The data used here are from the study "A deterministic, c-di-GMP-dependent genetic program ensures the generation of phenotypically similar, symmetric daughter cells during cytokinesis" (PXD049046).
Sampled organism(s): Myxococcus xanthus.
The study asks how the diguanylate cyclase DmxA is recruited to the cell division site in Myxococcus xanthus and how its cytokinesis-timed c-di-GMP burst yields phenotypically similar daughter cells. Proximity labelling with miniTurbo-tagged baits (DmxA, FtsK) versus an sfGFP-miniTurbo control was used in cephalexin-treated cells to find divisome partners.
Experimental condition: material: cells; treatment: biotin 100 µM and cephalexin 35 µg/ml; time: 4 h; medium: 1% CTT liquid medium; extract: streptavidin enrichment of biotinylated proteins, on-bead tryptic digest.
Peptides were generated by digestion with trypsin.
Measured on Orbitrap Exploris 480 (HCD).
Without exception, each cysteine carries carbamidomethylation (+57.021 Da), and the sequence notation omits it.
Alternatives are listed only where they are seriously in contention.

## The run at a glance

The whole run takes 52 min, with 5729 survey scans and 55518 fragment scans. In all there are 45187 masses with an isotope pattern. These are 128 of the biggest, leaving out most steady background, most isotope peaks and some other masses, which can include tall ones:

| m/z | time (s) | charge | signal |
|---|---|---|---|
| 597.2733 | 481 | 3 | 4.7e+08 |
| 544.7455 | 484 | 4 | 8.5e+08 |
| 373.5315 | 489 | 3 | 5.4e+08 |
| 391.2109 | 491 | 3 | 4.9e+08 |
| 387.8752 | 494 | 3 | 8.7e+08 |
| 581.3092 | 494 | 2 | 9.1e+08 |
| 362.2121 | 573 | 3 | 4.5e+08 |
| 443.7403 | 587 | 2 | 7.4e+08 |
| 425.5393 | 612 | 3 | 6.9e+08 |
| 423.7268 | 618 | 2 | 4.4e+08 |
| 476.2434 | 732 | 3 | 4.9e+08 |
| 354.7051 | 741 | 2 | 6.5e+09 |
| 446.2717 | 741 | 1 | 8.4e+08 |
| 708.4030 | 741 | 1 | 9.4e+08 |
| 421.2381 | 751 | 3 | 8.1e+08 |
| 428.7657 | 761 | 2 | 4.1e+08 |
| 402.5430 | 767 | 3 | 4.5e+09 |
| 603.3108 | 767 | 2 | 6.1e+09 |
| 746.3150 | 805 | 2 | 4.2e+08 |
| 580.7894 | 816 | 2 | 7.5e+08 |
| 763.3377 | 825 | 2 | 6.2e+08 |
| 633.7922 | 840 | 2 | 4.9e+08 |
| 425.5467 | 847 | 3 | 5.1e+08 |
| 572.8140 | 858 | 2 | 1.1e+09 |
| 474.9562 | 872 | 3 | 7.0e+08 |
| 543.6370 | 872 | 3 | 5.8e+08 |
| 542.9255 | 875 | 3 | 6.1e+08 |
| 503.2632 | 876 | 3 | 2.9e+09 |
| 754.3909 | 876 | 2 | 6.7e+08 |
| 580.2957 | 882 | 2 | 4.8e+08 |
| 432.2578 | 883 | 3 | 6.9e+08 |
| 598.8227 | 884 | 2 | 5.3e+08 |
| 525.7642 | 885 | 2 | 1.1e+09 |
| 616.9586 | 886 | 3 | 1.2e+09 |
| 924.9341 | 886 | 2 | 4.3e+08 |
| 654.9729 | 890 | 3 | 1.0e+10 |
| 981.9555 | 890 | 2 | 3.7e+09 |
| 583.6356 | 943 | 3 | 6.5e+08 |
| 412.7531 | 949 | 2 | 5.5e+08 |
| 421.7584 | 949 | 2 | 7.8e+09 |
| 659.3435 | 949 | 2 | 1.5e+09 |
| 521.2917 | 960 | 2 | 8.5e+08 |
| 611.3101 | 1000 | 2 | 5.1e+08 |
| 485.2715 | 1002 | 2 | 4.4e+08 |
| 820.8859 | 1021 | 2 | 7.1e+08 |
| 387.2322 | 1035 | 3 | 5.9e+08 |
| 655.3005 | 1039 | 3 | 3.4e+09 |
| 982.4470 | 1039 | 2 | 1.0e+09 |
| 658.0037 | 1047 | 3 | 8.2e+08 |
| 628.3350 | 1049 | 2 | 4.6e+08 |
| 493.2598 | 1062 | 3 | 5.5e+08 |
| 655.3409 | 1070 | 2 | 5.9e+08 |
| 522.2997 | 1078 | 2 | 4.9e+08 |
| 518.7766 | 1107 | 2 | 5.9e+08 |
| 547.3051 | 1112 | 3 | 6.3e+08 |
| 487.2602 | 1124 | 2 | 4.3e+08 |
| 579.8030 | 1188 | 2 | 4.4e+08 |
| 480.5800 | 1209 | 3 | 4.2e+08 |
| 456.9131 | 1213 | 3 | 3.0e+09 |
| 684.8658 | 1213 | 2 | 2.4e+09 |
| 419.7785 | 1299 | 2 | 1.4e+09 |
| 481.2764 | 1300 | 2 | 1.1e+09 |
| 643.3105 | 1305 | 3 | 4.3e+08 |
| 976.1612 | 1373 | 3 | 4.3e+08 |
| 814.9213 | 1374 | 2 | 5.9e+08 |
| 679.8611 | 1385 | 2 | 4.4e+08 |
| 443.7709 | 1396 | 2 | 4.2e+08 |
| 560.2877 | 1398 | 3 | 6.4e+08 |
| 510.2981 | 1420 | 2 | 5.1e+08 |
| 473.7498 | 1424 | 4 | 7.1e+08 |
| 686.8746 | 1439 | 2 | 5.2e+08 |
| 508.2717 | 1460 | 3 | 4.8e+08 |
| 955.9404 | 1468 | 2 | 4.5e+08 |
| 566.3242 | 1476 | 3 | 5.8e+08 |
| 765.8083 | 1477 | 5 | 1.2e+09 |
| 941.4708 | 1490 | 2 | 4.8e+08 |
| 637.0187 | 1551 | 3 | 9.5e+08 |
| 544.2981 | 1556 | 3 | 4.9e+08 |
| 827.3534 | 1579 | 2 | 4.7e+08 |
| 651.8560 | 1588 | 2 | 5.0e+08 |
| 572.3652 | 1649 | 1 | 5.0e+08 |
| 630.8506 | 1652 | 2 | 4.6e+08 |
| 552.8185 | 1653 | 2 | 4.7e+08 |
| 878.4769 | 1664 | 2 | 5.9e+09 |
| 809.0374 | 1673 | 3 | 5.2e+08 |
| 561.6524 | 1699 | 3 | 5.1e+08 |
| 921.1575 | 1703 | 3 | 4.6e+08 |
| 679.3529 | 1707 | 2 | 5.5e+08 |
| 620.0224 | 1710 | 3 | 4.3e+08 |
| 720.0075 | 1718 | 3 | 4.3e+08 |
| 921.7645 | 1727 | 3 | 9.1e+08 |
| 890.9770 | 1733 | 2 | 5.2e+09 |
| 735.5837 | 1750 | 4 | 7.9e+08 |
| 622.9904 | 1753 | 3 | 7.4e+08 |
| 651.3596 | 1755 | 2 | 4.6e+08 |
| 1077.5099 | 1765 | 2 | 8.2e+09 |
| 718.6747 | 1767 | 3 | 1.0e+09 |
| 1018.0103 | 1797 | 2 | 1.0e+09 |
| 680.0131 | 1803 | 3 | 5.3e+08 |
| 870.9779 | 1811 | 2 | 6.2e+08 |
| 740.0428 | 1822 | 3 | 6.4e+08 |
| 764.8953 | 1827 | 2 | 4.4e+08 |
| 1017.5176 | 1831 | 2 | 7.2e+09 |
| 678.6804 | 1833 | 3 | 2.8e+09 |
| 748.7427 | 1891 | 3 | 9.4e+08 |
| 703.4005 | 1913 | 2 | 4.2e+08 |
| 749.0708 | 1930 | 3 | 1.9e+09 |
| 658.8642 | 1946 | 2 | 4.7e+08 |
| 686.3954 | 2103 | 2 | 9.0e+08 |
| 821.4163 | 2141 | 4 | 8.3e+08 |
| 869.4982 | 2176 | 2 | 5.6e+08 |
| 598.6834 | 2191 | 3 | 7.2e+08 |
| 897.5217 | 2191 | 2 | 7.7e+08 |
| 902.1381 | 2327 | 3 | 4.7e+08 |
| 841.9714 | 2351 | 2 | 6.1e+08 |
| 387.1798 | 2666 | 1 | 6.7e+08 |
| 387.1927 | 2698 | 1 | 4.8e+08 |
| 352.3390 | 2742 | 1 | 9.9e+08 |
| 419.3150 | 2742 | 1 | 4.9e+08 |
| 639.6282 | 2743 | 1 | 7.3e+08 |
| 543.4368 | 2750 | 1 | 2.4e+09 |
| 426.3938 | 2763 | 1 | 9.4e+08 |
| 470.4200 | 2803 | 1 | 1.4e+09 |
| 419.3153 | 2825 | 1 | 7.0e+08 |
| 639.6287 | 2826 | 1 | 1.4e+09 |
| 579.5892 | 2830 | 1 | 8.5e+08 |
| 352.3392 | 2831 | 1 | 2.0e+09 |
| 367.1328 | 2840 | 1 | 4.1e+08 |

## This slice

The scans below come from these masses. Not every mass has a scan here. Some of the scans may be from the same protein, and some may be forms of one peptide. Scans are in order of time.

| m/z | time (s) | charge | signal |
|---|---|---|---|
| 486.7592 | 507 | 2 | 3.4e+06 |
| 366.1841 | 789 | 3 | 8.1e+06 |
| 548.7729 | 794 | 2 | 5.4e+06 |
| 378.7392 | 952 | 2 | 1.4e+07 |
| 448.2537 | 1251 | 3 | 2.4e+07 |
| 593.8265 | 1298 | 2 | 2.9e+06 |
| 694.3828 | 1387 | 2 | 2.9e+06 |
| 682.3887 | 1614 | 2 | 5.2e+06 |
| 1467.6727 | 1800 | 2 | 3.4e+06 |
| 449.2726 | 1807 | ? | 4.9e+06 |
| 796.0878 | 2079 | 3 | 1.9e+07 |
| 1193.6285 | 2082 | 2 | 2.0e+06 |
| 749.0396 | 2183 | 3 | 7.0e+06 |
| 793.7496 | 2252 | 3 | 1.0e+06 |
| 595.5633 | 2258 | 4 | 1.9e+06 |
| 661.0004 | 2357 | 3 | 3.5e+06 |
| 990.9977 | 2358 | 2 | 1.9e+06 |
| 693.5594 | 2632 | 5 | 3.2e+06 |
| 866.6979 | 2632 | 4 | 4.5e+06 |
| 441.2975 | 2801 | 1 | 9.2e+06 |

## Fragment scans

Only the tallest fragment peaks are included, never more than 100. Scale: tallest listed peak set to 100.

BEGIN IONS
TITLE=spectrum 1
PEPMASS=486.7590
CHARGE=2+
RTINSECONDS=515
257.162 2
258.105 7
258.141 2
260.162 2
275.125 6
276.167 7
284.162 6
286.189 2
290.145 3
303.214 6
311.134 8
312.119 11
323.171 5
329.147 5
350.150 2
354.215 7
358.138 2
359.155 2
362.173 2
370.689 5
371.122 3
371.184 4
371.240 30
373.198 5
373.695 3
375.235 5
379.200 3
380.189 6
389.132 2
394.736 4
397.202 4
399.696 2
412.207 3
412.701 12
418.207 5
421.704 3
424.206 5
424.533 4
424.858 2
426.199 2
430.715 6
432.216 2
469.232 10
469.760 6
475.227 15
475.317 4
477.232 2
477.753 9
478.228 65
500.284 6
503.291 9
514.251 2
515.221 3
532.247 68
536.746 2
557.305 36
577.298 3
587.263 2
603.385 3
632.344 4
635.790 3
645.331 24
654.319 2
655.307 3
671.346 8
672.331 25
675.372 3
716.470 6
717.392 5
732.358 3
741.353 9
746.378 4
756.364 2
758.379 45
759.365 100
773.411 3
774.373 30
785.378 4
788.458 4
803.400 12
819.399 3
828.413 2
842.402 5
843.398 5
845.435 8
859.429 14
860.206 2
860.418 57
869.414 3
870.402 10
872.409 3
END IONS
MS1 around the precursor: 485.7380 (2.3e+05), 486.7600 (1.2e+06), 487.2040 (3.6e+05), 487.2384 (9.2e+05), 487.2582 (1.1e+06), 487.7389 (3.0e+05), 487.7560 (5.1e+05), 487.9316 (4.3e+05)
Assigned peaks:
371.240 y3 +PVR
500.284 y4 +E
557.305 y5 +G
671.346 y6 +N
758.379 y7 +S
859.429 y8 +T
257.162 y2-NH3
354.215 y3-NH3
654.319 y6-NH3
741.353 y7-NH3
370.689 y7-H2O^2
371.184 y7-NH3^2
842.402 y8-NH3
421.704 y8-NH3^2
284.162 b3-H2O
477.753 prec-H2O^2
843.398 y8-NH3 13C
Top hit: LTSNGEPVR
Reliability: 0.99
Competing matches: -
From: histidine kinase (asgA476, Q50853)
Further peaks fit a co-eluting peptide: QAELGGGADR (2+), giving y2 290.145, b3 329.147, y4 418.207, y5 475.227, y6 532.247, y7 645.331, y8 774.373

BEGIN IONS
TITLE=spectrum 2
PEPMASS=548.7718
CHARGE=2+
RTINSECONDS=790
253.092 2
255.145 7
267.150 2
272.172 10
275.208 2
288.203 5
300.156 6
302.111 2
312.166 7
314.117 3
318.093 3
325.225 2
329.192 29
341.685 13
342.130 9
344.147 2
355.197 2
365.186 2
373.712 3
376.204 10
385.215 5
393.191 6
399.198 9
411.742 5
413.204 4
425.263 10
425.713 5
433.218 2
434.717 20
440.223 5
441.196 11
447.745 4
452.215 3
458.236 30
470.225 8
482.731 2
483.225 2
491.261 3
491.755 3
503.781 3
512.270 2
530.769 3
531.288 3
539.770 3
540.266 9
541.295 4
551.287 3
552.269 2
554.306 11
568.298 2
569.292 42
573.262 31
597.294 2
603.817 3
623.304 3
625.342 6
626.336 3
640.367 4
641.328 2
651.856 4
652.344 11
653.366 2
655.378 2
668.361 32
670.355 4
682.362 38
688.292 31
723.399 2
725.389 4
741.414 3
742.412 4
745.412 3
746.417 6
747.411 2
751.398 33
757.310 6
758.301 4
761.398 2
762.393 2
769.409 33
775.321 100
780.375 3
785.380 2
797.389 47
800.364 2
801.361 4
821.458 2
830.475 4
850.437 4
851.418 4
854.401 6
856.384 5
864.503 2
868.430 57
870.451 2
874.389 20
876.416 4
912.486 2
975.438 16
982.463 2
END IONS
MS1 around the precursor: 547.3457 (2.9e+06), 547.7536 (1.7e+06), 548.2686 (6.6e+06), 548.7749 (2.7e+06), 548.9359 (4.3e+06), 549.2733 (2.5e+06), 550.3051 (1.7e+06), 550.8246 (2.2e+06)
Assigned peaks:
288.203 y2 +LR
425.263 y3 +H
554.306 y4 +E
625.342 y5 +A
682.362 y6 +G
341.685 y6^2
797.389 y7 +D
399.198 y7^2
868.430 y8 +A
434.717 y8^2
491.261 y9^2 +L
300.156 b3 +DLA
425.713 y8-H2O^2
539.770 prec-H2O^2
540.266 prec-NH3^2
Top hit: DLADGAEHLR
Reliability: 0.99
Competing matches: -
From: histidine kinase (asgA476, Q50853)
Further peaks fit a co-eluting peptide: KPEDVVTVSDDEGPR (3+), giving y2 272.172, y3 329.192, b3 355.197, y4 458.236, b4 470.225, b5 569.292, y5 573.262, b6 668.361, y6 688.292, b7 769.409, y7 775.321, y8 874.389, y9 975.438

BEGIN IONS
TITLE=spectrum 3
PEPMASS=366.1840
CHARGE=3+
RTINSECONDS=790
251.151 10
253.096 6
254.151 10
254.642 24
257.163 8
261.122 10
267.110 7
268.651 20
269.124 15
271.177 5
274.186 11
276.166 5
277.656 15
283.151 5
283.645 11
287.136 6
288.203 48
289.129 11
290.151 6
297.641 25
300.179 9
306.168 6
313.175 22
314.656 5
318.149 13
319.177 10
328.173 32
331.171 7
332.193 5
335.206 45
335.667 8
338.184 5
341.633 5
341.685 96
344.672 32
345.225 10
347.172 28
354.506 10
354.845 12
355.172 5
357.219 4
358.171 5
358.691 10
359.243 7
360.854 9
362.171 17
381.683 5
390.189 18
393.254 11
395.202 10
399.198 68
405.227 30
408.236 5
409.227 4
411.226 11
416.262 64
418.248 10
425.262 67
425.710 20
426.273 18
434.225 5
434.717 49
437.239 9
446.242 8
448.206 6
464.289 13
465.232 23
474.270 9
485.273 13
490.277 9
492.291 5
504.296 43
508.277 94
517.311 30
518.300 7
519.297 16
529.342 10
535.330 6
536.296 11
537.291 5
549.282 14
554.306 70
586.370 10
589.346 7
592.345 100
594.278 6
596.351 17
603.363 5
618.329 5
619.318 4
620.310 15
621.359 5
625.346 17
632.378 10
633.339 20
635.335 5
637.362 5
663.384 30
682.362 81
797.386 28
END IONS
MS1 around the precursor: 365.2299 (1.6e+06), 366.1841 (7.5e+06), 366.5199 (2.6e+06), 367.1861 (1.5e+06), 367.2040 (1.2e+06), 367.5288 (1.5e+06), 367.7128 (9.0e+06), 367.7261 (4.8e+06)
Same neutral mass as scan 2, in a different charge state and at about the same time. Recurring here: that scan's y3, y4, y5, y6, y6^2, y7, y7^2 and y8^2.
Assigned peaks:
288.203 y2 +LR
425.262 y3 +H
554.306 y4 +E
277.656 y4^2
625.346 y5 +A
313.175 y5^2
682.362 y6 +G
341.685 y6^2
797.386 y7 +D
399.198 y7^2
434.717 y8^2 +A
271.177 y2-NH3
408.236 y3-NH3
536.296 y4-H2O
268.651 y4-H2O^2
390.189 y7-H2O^2
425.710 y8-H2O^2
Top hit: DLADGAEHLR
Reliability: 0.99
Competing matches: -
From: histidine kinase (asgA476, Q50853)
Further peaks fit a co-eluting peptide: RGNHEVMVR (3+), giving y2 274.186, b3 328.173, y3 405.227, b4 465.232, y4 504.296, b5 594.278, y5 633.339

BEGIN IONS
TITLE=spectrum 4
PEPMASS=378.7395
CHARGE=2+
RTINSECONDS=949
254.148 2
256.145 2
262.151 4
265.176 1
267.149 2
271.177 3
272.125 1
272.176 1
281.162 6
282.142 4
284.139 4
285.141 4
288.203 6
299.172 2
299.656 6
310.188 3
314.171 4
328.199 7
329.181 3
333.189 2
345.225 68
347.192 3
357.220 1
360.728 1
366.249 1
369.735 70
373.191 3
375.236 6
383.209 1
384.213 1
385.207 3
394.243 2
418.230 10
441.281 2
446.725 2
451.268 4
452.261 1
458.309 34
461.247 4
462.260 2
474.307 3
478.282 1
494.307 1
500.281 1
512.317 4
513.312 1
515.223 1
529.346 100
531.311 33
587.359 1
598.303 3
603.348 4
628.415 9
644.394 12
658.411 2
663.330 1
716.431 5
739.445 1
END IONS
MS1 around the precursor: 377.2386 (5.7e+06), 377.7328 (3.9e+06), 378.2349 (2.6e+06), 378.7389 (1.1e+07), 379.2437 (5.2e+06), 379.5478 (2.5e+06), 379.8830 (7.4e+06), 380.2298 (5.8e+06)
Assigned peaks:
288.203 y2 +LR
345.225 y3 +G
458.309 y4 +L
529.346 y5 +A
265.176 y5^2
628.415 y6 +V
299.172 b3 +QVA
328.199 y3-NH3
441.281 y4-NH3
512.317 y5-NH3
281.162 b3-H2O
282.142 b3-NH3
394.243 b4-H2O
451.268 b5-H2O
271.177 a3
369.735 prec-H2O^2
Top hit: QVALGLR
Reliability: 0.90
Competing matches: -
From: histidine kinase (asgA476, Q50853)
Further peaks fit a co-eluting peptide: YEKIEVLSR (3+), giving y2 262.151, y3 375.236, y4 474.307, y5 603.348, y6 716.431

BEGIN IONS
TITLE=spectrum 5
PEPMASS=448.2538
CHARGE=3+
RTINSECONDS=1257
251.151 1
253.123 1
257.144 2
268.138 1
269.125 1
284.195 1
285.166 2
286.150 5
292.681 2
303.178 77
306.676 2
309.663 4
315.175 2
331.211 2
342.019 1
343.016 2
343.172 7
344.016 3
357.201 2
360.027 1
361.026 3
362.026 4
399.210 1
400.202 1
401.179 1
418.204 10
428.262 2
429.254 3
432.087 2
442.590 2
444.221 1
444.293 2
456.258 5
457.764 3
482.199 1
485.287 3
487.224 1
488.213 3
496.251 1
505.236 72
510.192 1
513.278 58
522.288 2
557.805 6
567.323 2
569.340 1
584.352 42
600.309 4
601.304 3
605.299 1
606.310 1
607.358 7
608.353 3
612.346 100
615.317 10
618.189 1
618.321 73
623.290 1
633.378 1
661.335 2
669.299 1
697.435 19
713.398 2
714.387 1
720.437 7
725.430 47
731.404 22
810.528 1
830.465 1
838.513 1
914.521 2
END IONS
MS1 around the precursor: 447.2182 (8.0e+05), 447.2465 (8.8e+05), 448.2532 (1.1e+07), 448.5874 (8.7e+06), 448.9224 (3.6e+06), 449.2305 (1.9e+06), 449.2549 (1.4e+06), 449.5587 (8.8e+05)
Assigned peaks:
303.178 y2 +QR
418.204 y3 +D
505.236 y4 +S
253.123 y4^2
618.321 y5 +L
309.663 y5^2
731.404 y6 +I
830.465 y7 +V
343.172 b3 +RGE
456.258 b4 +I
513.278 b5 +G
257.144 b5^2
612.346 b6 +V
306.676 b6^2
725.430 b7 +I
838.513 b8 +L
285.166 y2-H2O
286.150 y2-NH3
401.179 y3-NH3
487.224 y4-H2O
488.213 y4-NH3
600.309 y5-H2O
713.398 y6-H2O
357.201 y6-H2O^2
496.251 b5-NH3
315.175 a3
428.262 a4
485.287 a5
584.352 a6
697.435 a7
Top hit: RGEIGVILSDQR
Reliability: 0.99
Competing matches: -
From: histidine kinase (asgA476, Q50853)
Further peaks fit a co-eluting peptide: LDAEGHLYLVGR (3+), giving y3 331.211, y4 444.293, y5 607.358, y6 720.437, y8 914.521

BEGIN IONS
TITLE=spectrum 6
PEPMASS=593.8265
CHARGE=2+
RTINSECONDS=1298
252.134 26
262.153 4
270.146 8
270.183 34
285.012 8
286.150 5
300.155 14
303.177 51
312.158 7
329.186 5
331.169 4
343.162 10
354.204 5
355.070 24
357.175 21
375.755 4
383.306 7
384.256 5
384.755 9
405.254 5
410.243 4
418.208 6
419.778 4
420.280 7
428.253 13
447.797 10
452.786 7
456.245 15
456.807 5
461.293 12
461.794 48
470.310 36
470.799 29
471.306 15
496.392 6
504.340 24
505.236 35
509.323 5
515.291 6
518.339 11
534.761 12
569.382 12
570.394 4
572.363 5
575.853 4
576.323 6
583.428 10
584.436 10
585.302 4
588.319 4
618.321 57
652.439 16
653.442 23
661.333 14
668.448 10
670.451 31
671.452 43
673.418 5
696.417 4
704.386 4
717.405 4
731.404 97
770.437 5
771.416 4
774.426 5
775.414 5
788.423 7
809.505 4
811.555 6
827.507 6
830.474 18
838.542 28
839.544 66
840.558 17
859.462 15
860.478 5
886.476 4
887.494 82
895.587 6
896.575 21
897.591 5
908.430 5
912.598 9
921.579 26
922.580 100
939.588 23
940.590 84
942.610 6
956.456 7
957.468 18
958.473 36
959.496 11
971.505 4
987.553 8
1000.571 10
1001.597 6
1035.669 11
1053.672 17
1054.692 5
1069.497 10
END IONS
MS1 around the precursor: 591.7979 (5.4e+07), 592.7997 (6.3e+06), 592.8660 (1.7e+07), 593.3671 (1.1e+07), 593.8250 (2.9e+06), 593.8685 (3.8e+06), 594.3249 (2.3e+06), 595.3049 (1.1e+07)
Against scan 5, this peptide measures about 156.10 Da lighter. Shared peaks include that scan's y2, y3, y4, y5, y6 and y7. Moved by the same mass: that scan's b4 to 300.155 (b3 here), b5 to 357.175 (b4 here), b6 to 456.245 (b5 here).
Assigned peaks:
303.177 y2 +QR
418.208 y3 +D
505.236 y4 +S
618.321 y5 +L
731.404 y6 +I
830.474 y7 +V
887.494 y8 +G
1000.571 y9 +I
300.155 b3 +GEI
357.175 b4 +G
456.245 b5 +V
286.150 y2-NH3
428.253 a5
270.183 internal-IGV
Top hit: GEIGVILSDQR
Reliability: 0.99
Competing matches: -
From: histidine kinase (asgA476, Q50853)

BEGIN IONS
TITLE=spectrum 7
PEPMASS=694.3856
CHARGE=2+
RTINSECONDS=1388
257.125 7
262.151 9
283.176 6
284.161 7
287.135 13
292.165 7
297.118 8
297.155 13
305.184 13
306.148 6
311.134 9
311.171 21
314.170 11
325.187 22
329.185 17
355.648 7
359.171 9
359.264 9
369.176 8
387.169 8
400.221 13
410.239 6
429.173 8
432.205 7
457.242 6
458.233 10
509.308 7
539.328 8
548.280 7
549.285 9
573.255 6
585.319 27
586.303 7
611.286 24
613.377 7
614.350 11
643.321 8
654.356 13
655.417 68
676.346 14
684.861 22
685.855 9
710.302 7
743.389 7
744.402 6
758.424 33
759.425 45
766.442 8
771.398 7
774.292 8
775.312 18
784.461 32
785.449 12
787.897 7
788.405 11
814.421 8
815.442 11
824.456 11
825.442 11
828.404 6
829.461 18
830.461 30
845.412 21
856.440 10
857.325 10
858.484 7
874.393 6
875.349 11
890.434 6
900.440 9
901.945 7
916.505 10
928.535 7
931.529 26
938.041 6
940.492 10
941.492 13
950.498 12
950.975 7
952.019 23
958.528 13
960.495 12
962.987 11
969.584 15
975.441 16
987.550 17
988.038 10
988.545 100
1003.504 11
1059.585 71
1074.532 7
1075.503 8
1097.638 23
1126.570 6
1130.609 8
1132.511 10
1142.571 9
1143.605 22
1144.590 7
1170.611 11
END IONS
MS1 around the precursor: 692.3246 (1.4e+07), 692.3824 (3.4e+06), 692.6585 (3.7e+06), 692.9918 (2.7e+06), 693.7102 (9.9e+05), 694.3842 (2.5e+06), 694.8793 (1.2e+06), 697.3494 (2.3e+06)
Assigned peaks:
359.264 y3 +IVK
655.417 y6 +PAQ
784.461 y7 +E
931.529 y8 +F
988.545 y9 +G
1059.585 y10 +A
329.185 b3 +LSQ
400.221 b4 +A
457.242 b5 +G
1142.571 b11
766.442 y7-H2O
1170.611 y11-NH3
585.319 y11-H2O^2
311.171 b3-H2O
586.303 b6-H2O
257.125 internal-QAG
287.135 internal-SQA
297.155 internal-PAQ
410.239 internal-PAQI
509.308 internal-PAQIV
Top hit: LSQAGFEPAQIVK
Reliability: 0.50
Competing matches: LSQAGFEPAQLVK [0.50]
From: Uncharacterized protein (BHS09_28455, A0AAE6KUU4)

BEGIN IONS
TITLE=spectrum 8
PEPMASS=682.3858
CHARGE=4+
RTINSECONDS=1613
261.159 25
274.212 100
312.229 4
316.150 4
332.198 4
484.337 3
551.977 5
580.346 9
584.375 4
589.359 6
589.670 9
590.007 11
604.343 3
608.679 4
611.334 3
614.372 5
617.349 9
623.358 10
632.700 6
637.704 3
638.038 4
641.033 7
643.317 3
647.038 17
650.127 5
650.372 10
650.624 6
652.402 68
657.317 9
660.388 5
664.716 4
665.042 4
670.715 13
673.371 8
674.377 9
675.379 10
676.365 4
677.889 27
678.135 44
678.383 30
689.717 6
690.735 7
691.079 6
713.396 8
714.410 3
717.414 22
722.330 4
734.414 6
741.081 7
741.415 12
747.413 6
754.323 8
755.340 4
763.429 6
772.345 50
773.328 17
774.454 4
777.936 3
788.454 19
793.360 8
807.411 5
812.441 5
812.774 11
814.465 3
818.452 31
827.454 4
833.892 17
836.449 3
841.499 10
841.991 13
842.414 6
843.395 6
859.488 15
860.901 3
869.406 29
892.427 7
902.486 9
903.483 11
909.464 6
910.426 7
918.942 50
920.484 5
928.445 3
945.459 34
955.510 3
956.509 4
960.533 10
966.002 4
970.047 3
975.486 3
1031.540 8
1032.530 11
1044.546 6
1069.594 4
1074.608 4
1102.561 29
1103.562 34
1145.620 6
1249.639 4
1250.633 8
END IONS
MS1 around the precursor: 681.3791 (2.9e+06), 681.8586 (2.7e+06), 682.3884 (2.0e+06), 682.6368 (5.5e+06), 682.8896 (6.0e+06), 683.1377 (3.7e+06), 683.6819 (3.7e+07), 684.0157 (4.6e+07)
Assigned peaks: no ion series assigned
Top hit: not identified

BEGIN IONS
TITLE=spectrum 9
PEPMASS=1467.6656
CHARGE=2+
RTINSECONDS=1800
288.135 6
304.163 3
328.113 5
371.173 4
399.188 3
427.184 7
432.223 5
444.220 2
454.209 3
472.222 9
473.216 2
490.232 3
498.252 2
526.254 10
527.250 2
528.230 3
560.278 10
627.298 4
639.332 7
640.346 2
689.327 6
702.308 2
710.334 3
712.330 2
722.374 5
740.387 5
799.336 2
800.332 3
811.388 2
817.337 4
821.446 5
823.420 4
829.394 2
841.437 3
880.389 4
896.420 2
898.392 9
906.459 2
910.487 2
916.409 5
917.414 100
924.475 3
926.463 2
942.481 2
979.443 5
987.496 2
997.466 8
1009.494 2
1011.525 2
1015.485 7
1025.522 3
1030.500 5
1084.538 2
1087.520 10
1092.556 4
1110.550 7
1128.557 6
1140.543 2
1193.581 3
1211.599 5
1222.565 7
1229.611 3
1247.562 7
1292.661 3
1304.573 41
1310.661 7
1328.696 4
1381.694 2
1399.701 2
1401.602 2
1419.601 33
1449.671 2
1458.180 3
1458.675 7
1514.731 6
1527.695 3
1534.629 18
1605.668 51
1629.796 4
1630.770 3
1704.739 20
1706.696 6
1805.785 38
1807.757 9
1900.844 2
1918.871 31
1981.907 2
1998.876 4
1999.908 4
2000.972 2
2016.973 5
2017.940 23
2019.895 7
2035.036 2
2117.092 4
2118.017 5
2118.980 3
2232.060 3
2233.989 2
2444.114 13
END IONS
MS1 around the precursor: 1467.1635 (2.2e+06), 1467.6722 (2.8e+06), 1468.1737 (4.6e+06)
Assigned peaks:
304.163 y2 +ER
432.223 y3 +Q
560.278 y4 +Q
689.327 y5 +E
917.414 y7 +PM
1030.500 y8 +I
1087.520 y9 +G
1247.562 y10 +C
1304.573 y11 +G
1419.601 y12 +N(deam)
1534.629 y13 +D
1605.668 y14 +A
1704.739 y15 +V
1805.785 y16 +T
1918.871 y17 +L
2017.940 y18 +V
2232.060 y20 +DV
2444.114 y22 +PD
1222.565 y22^2
288.135 b2 +WT
490.232 b4 +TT
702.308 b6 +PD
817.337 b7 +D
916.409 b8 +V
1015.485 b9 +V
1128.557 b10 +L
1229.611 b11 +T
1328.696 b12 +V
1399.701 b13 +A
1514.731 b14 +D
1629.796 b15 +N(deam)
1401.602 y12-H2O
1900.844 y17-H2O
371.173 b3-H2O
472.222 b4-H2O
799.336 b7-H2O
898.392 b8-H2O
997.466 b9-H2O
1110.550 b10-H2O
1211.599 b11-H2O
1310.661 b12-H2O
1381.694 b13-H2O
1999.908 b19-NH3
1458.180 prec-H2O^2
1458.675 prec-NH3^2
328.113 internal-PDD
427.184 internal-PDDV
526.254 internal-PDDVV
639.332 internal-PDDVVL
800.332 b7-H2O 13C
Top hit: WTTTPDDVVLTVADN(deam)GCGIPMEQQER via the M+1 peak
Reliability: 0.90
Competing matches: -
From: histidine kinase (asgA476, Q50853)

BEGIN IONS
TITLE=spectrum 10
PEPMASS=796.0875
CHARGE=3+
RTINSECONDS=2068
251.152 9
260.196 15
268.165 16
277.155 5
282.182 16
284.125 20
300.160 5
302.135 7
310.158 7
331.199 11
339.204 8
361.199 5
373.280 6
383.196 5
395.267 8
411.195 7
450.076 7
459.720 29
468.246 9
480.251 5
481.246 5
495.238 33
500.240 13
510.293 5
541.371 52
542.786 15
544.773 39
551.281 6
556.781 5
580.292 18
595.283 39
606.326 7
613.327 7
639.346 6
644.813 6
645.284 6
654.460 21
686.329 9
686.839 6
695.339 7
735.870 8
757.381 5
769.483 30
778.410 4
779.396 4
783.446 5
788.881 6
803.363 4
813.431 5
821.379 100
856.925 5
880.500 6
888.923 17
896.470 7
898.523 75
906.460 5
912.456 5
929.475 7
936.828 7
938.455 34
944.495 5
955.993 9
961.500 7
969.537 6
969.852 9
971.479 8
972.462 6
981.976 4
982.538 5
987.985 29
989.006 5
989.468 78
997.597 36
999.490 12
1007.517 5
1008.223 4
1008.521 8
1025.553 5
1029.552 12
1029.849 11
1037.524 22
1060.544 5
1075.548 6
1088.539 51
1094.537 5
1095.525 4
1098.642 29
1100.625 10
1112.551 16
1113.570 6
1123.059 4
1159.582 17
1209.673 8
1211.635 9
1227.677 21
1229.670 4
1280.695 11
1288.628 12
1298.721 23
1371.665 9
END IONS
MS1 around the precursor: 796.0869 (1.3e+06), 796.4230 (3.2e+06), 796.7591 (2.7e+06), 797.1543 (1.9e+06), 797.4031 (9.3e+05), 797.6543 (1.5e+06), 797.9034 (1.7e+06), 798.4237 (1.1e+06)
Assigned peaks:
260.196 y2 +IK
373.280 y3 +L
541.371 y5 +PA
654.460 y6 +L
769.483 y7 +D
898.523 y8 +E
997.597 y9 +V
1098.642 y10 +T
1227.677 y11 +E
1298.721 y12 +A
783.446 y15^2 +PAV
251.152 b2 +HL
480.251 b4 +QT
595.283 b5 +D
821.379 b7 +PE
411.195 b7^2
459.720 b8^2 +P
989.468 b9 +A
495.238 b9^2
1088.539 b10 +V
544.773 b10^2
1159.582 b11 +A
580.292 b11^2
1288.628 b12 +E
644.813 b12^2
695.339 b13^2 +T
1209.673 y11-H2O
1280.695 y12-H2O
361.199 b3-H2O
803.363 b7-H2O
1371.665 b13-H2O
686.329 b13-H2O^2
735.870 b14-H2O^2
1060.544 a10
268.165 internal-PAV
282.182 internal-LPA
284.125 internal-AET-H2O
302.135 internal-AET
339.204 internal-PAVA
395.267 internal-LPAL
468.246 internal-PAVAE
Top hit: HLQTDPEPAVAETVEDLPALIK
Reliability: 0.99
Competing matches: -
From: histidine kinase (asgA476, Q50853)

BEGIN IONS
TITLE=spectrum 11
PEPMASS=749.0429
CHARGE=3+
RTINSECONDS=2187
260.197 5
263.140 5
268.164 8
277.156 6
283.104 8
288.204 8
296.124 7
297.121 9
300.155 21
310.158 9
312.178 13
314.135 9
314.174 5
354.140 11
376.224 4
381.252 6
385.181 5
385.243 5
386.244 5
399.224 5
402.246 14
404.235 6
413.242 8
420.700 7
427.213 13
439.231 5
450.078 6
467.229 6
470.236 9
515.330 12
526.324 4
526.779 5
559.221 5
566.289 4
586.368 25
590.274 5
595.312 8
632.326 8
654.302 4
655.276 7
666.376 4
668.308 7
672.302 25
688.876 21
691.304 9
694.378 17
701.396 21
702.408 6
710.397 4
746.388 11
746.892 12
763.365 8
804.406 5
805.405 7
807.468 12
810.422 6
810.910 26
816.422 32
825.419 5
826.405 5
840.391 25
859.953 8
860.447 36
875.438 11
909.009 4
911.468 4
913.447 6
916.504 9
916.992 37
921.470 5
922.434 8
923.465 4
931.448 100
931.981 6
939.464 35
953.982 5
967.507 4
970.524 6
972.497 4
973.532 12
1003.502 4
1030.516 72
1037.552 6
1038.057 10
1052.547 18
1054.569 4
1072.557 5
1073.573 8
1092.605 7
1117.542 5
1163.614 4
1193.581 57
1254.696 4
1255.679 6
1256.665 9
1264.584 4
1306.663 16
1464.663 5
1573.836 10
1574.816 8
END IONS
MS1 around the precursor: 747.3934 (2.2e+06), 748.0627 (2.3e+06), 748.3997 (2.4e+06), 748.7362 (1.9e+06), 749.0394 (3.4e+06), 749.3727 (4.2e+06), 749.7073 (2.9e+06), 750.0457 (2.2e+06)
Assigned peaks:
288.204 y2 +LR
402.246 y3 +N
515.330 y4 +L
586.368 y5 +A
701.396 y6 +D
816.422 y7 +D
931.448 y8 +D
1030.516 y9 +V
1193.581 y10 +Y
1306.663 y11 +L
1573.836 y14 +PAV
559.221 b5
672.302 b6 +L
840.391 b8 +PA
939.464 b9 +V
1052.547 b10 +L
655.276 b6-NH3
922.434 b9-NH3
911.468 a9
263.140 internal-YV
268.164 internal-PAV
277.156 internal-LY
296.124 internal-PSE-H2O
314.135 internal-PSE
376.224 internal-VLY
381.252 internal-LPAV
595.312 internal-PSELPA
Top hit: MNPSELPAVLYVDDDALNLR
Reliability: 0.99
Competing matches: -
From: histidine kinase (asgA476, Q50853)
Further peaks fit a co-eluting peptide: VAEILVENGRPVEFGQALFR (3+), giving b3 300.155, b4 413.242, b5 526.324, y8 967.507, y10 1163.614

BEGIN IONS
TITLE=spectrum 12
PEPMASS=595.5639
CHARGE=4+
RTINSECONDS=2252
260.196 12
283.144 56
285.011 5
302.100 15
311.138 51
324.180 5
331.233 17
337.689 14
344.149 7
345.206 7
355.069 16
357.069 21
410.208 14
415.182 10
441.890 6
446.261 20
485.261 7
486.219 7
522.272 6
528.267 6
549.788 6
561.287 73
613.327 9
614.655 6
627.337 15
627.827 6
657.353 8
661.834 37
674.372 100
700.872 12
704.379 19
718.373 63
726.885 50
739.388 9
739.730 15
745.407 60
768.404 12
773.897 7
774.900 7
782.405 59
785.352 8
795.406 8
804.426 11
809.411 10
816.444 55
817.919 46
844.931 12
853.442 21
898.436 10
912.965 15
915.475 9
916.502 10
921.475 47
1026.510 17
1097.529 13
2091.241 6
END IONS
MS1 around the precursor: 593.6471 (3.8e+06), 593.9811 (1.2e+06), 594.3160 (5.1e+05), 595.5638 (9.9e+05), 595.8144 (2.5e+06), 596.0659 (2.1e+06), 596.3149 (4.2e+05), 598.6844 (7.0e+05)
Assigned peaks:
260.196 y2 +LK
331.233 y3 +A
446.261 y4 +D
561.287 y5 +D
674.372 y6 +L
337.689 y6^2
745.407 y7 +A
816.444 y8 +A
921.475 y16^2
614.655 y16^3
657.353 y17^3 +K
739.388 y19^3 +FV
311.138 b2 +YF
410.208 b3 +V
661.834 b10^2
718.373 b11^2 +L
782.405 b12^2 +Q
817.919 b13^2 +A
853.442 b14^2 +A
912.965 y16-NH3^2
773.897 b12-NH3^2
809.411 b13-NH3^2
844.931 b14-NH3^2
283.144 a2
302.100 internal-DDA
415.182 internal-ALDD
785.352 internal-PWDRTE
Top hit: YFVKPWDRTELQAALDDALK
Reliability: 0.99
Competing matches: -
From: histidine kinase (asgA476, Q50853)

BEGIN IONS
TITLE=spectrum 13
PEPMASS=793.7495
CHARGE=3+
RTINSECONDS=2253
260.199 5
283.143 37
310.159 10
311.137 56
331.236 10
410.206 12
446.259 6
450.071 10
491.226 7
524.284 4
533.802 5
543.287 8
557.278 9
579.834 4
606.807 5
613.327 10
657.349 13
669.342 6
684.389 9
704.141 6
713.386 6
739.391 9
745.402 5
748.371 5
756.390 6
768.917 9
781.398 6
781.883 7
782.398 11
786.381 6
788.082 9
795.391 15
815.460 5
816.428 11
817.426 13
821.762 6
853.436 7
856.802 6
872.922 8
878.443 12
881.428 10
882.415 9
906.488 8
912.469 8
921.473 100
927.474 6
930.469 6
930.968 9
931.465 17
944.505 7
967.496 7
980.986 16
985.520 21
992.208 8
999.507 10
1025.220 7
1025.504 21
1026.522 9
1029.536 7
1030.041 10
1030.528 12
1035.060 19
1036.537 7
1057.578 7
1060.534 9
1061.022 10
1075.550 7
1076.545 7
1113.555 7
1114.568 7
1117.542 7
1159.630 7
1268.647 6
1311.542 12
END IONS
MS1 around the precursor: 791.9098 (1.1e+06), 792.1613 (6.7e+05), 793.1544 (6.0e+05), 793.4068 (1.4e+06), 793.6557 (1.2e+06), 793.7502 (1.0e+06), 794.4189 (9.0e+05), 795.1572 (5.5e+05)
Same neutral mass as scan 12, in a different charge state and at about the same time. Shared peaks include scan 12's b12^2, b14^2, y2, y3, y4, y7, y16^2 and y19^3.
Assigned peaks:
260.199 y2 +LK
331.236 y3 +A
446.259 y4 +D
745.402 y7 +ALD
944.505 y9 +QA
1057.578 y10 +L
921.473 y16^2
985.520 y17^2 +K
1035.060 y18^2 +V
739.391 y19^3 +F
311.137 b2 +YF
410.206 b3 +V
782.398 b12^2
853.436 b14^2 +AA
967.496 b16^2 +LD
1060.534 b18^2 +DA
543.287 y5-H2O
657.349 y6-NH3
927.474 y9-NH3
713.386 y13-H2O^2
912.469 y16-H2O^2
1026.522 y18-NH3^2
1075.550 b8-NH3
283.143 a2
788.082 prec-NH3^3
1076.545 b8-NH3 13C
Top hit: YFVKPWDRTELQAALDDALK
Reliability: 0.99
Competing matches: -
From: histidine kinase (asgA476, Q50853)

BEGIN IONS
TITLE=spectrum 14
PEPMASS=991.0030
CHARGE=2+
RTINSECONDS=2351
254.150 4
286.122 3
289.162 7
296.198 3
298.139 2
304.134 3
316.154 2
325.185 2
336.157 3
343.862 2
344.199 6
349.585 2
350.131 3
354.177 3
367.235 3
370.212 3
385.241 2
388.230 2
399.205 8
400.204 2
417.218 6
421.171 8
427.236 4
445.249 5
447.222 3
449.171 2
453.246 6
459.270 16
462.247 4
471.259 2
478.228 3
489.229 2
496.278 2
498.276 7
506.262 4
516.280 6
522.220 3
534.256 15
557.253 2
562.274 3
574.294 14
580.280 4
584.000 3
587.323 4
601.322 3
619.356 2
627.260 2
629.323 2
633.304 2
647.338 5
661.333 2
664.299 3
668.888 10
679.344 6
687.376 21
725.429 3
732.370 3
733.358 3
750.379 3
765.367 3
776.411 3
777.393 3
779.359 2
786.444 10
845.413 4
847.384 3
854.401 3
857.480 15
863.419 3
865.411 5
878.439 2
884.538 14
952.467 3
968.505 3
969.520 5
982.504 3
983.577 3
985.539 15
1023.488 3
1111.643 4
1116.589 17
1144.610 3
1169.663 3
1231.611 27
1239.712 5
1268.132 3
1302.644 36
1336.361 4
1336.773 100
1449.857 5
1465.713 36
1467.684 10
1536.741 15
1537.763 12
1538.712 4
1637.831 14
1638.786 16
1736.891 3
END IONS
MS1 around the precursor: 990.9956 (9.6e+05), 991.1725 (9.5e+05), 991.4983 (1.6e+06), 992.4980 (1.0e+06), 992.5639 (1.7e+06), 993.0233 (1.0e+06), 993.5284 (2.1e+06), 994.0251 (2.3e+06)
Assigned peaks:
289.162 y2 +NR
388.230 y3 +V
459.270 y4 +A
574.294 y5 +D
687.376 y6 +I
786.444 y7 +V
857.480 y8 +A
985.539 y9 +Q
1116.589 y10 +M
1231.611 y11 +D
1302.644 y12 +A
1465.713 y13 +Y
733.358 y13^2
1536.741 y14 +A
1736.891 y16 +VT
344.199 b3 +MLV
445.249 b4 +T
516.280 b5 +A
679.344 b6 +Y
750.379 b7 +A
865.411 b8 +D
968.505 y9-NH3
427.236 b4-H2O
498.276 b5-H2O
661.333 b6-H2O
732.370 b7-H2O
336.157 internal-TAY
350.131 internal-YAD
421.171 internal-AYAD
Top hit: MLVTAYADMQAVIDAVNR
Reliability: 0.90
Competing matches: -
From: histidine kinase (asgA476, Q50853)

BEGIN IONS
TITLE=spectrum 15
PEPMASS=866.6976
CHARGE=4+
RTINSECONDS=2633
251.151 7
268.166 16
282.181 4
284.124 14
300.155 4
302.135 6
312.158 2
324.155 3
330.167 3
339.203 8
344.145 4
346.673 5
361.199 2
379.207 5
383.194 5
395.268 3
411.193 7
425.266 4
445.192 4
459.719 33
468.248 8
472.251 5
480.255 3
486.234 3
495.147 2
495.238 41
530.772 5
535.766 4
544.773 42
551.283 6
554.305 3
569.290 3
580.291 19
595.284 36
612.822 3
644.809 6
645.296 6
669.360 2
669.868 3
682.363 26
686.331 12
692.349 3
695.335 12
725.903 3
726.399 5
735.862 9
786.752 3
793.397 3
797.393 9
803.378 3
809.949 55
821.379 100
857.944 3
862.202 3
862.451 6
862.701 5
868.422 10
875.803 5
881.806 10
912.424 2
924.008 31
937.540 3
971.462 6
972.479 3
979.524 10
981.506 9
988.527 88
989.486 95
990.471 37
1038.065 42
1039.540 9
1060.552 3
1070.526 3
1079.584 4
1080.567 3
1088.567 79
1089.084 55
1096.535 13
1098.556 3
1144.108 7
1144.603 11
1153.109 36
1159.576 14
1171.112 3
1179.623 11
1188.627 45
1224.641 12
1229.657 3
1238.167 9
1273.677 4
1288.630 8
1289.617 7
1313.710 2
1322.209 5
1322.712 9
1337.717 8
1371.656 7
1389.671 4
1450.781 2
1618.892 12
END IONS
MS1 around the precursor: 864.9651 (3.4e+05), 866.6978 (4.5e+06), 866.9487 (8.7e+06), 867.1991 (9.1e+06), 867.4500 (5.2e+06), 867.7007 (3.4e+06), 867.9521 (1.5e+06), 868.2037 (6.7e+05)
Compared with scan 10, the neutral mass is about 1077.52 Da heavier. Recurring here: that scan's b8^2, b9^2, b10^2, b11, b11^2, b12, b12^2 and b13^2. Shifted by that mass, divided by the ion's charge: scan 10's y2 to 1337.717 (y12 here), y5 to 1618.892 (y15 here), y15^2 to 1322.209 (y25^2 here).
Assigned peaks:
425.266 y3 +HLR
554.305 y4 +E
682.363 y6 +GA
797.393 y7 +D
868.422 y8 +A
981.506 y9 +L
1096.535 y10 +D
1224.641 y11 +K
612.822 y11^2
1337.717 y12 +I
669.360 y12^2
725.903 y13^2 +L
1618.892 y15 +PA
809.949 y15^2
924.008 y17^2 +DL
988.527 y18^2 +E
1038.065 y19^2 +V
1153.109 y21^2 +ET
1188.627 y22^2 +A
1238.167 y23^2 +V
1273.677 y24^2 +A
1322.209 y25^2 +P
881.806 y25^3
251.151 b2 +HL
379.207 b3 +Q
480.255 b4 +T
595.284 b5 +D
346.673 b6^2 +P
821.379 b7 +E
411.193 b7^2
459.719 b8^2 +P
495.238 b9^2 +A
544.773 b10^2 +V
1159.576 b11 +A
580.291 b11^2
1288.630 b12 +E
644.809 b12^2
1389.671 b13 +T
695.335 b13^2
979.524 y18-H2O^2
1079.584 y20-H2O^2
1144.108 y21-H2O^2
1144.603 y21-NH3^2
1179.623 y22-H2O^2
1229.657 y23-NH3^2
361.199 b3-H2O
803.378 b7-H2O
971.462 b9-H2O
486.234 b9-H2O^2
1070.526 b10-H2O
535.766 b10-H2O^2
1371.656 b13-H2O
686.331 b13-H2O^2
735.862 b14-H2O^2
862.202 prec-H2O^4
862.451 prec-NH3^4
268.166 internal-PAV
282.181 internal-LPA
284.124 internal-AET-H2O
300.155 internal-VAE
302.135 internal-AET
312.158 internal-ETV-H2O
324.155 internal-PEP
330.167 internal-ETV
339.203 internal-PAVA
344.145 internal-VED
395.268 internal-LPAL
445.192 internal-TVED
468.248 internal-PAVAE
569.290 internal-PAVAET
669.868 y12^2 13C
726.399 y13^2 13C
862.701 prec-NH3^4 13C
1322.712 y25^2 13C
Top hit: HLQTDPEPAVAETVEDLPALIKDLADGAEHLR
Reliability: 0.99
Competing matches: -
From: histidine kinase (asgA476, Q50853)

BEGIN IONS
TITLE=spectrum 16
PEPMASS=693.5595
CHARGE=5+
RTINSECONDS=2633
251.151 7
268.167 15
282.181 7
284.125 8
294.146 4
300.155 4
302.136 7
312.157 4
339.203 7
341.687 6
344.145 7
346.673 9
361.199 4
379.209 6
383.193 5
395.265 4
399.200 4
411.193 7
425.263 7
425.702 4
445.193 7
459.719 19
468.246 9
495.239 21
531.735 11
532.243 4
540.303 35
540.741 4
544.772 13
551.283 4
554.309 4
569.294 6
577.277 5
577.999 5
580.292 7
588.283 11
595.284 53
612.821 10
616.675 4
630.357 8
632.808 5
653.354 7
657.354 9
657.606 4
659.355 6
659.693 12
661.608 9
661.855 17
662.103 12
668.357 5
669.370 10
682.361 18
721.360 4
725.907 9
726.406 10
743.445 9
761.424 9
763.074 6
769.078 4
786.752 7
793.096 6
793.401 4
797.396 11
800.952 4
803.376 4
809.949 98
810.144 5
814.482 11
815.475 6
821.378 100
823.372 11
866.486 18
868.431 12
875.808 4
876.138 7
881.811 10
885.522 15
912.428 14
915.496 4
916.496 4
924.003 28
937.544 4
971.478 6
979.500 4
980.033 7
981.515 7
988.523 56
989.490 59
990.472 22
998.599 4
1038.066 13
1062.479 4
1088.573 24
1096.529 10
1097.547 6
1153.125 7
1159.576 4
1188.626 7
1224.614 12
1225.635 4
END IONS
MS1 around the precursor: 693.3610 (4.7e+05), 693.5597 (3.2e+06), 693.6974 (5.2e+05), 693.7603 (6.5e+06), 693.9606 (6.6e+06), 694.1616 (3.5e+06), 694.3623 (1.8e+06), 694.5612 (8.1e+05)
Same neutral mass as scan 15, in a different charge state and at about the same time. Recurring here: scan 15's y12^2, y13^2, y15^2, y17^2, y18^2, y19^2, y22^2 and y25^3.
Assigned peaks:
425.263 y3 +HLR
554.309 y4 +E
682.361 y6 +GA
341.687 y6^2
797.396 y7 +D
399.200 y7^2
868.431 y8 +A
981.515 y9 +L
1096.529 y10 +D
612.821 y11^2 +K
669.370 y12^2 +I
725.907 y13^2 +L
761.424 y14^2 +A
809.949 y15^2 +P
540.303 y15^3
866.486 y16^2 +L
577.999 y16^3
924.003 y17^2 +D
988.523 y18^2 +E
659.355 y18^3
1038.066 y19^2 +V
1088.573 y20^2 +T
769.078 y21^3 +E
1188.626 y22^2 +A
881.811 y25^3 +PAV
251.151 b2 +HL
379.209 b3 +Q
595.284 b5 +TD
346.673 b6^2 +P
821.378 b7 +E
411.193 b7^2
459.719 b8^2 +P
495.239 b9^2 +A
544.772 b10^2 +V
1159.576 b11 +A
580.292 b11^2
800.952 y15-H2O^2
915.496 y17-NH3^2
361.199 b3-H2O
577.277 b5-H2O
803.376 b7-H2O
268.167 internal-PAV
282.181 internal-LPA
284.125 internal-AET-H2O
300.155 internal-VAE
302.136 internal-AET
339.203 internal-PAVA
344.145 internal-VED
395.265 internal-LPAL
445.193 internal-TVED
468.246 internal-PAVAE
569.294 internal-PAVAET
659.693 y18^3 13C
726.406 y13^2 13C
Top hit: HLQTDPEPAVAETVEDLPALIKDLADGAEHLR
Reliability: 0.99
Competing matches: -
From: histidine kinase (asgA476, Q50853)

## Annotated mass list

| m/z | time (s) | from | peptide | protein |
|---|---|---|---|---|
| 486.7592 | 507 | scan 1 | LTSNGEPVR | asgA476 |
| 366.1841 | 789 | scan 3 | DLADGAEHLR | asgA476 |
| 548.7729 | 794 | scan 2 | DLADGAEHLR | asgA476 |
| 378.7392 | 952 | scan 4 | QVALGLR | asgA476 |
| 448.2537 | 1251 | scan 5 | RGEIGVILSDQR | asgA476 |
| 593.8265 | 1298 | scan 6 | GEIGVILSDQR | asgA476 |
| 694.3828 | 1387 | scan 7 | LSQAGFEPAQIVK (I or L uncertain) | Uncharacterized protein (A0AAE6KUU4) |
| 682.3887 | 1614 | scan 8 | no label | - |
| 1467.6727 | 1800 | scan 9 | WTTTPDDVVLTVADN(deam)GCGIPMEQQER via the M+1 peak | asgA476 |
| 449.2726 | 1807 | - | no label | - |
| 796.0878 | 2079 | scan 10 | HLQTDPEPAVAETVEDLPALIK | asgA476 |
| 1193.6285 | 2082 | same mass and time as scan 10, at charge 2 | HLQTDPEPAVAETVEDLPALIK | asgA476 |
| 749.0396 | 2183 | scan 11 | MNPSELPAVLYVDDDALNLR | asgA476 |
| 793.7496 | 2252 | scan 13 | YFVKPWDRTELQAALDDALK | asgA476 |
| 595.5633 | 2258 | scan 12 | YFVKPWDRTELQAALDDALK | asgA476 |
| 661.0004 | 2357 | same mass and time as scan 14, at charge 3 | MLVTAYADMQAVIDAVNR | asgA476 |
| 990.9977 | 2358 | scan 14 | MLVTAYADMQAVIDAVNR | asgA476 |
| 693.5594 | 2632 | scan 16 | HLQTDPEPAVAETVEDLPALIKDLADGAEHLR | asgA476 |
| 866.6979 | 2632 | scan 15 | HLQTDPEPAVAETVEDLPALIKDLADGAEHLR | asgA476 |
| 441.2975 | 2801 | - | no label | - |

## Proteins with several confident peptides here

- Scans 1, 2, 3, 4, 5, 6, 9, 10, 11, 12, 13, 14, 15 and 16: 11 peptides of histidine kinase (asgA476, Q50853). These scans cover residues 1-20, 49-60, 83-100, 106-125, 188-226, 261-269 and 305-330 of its 385 residues.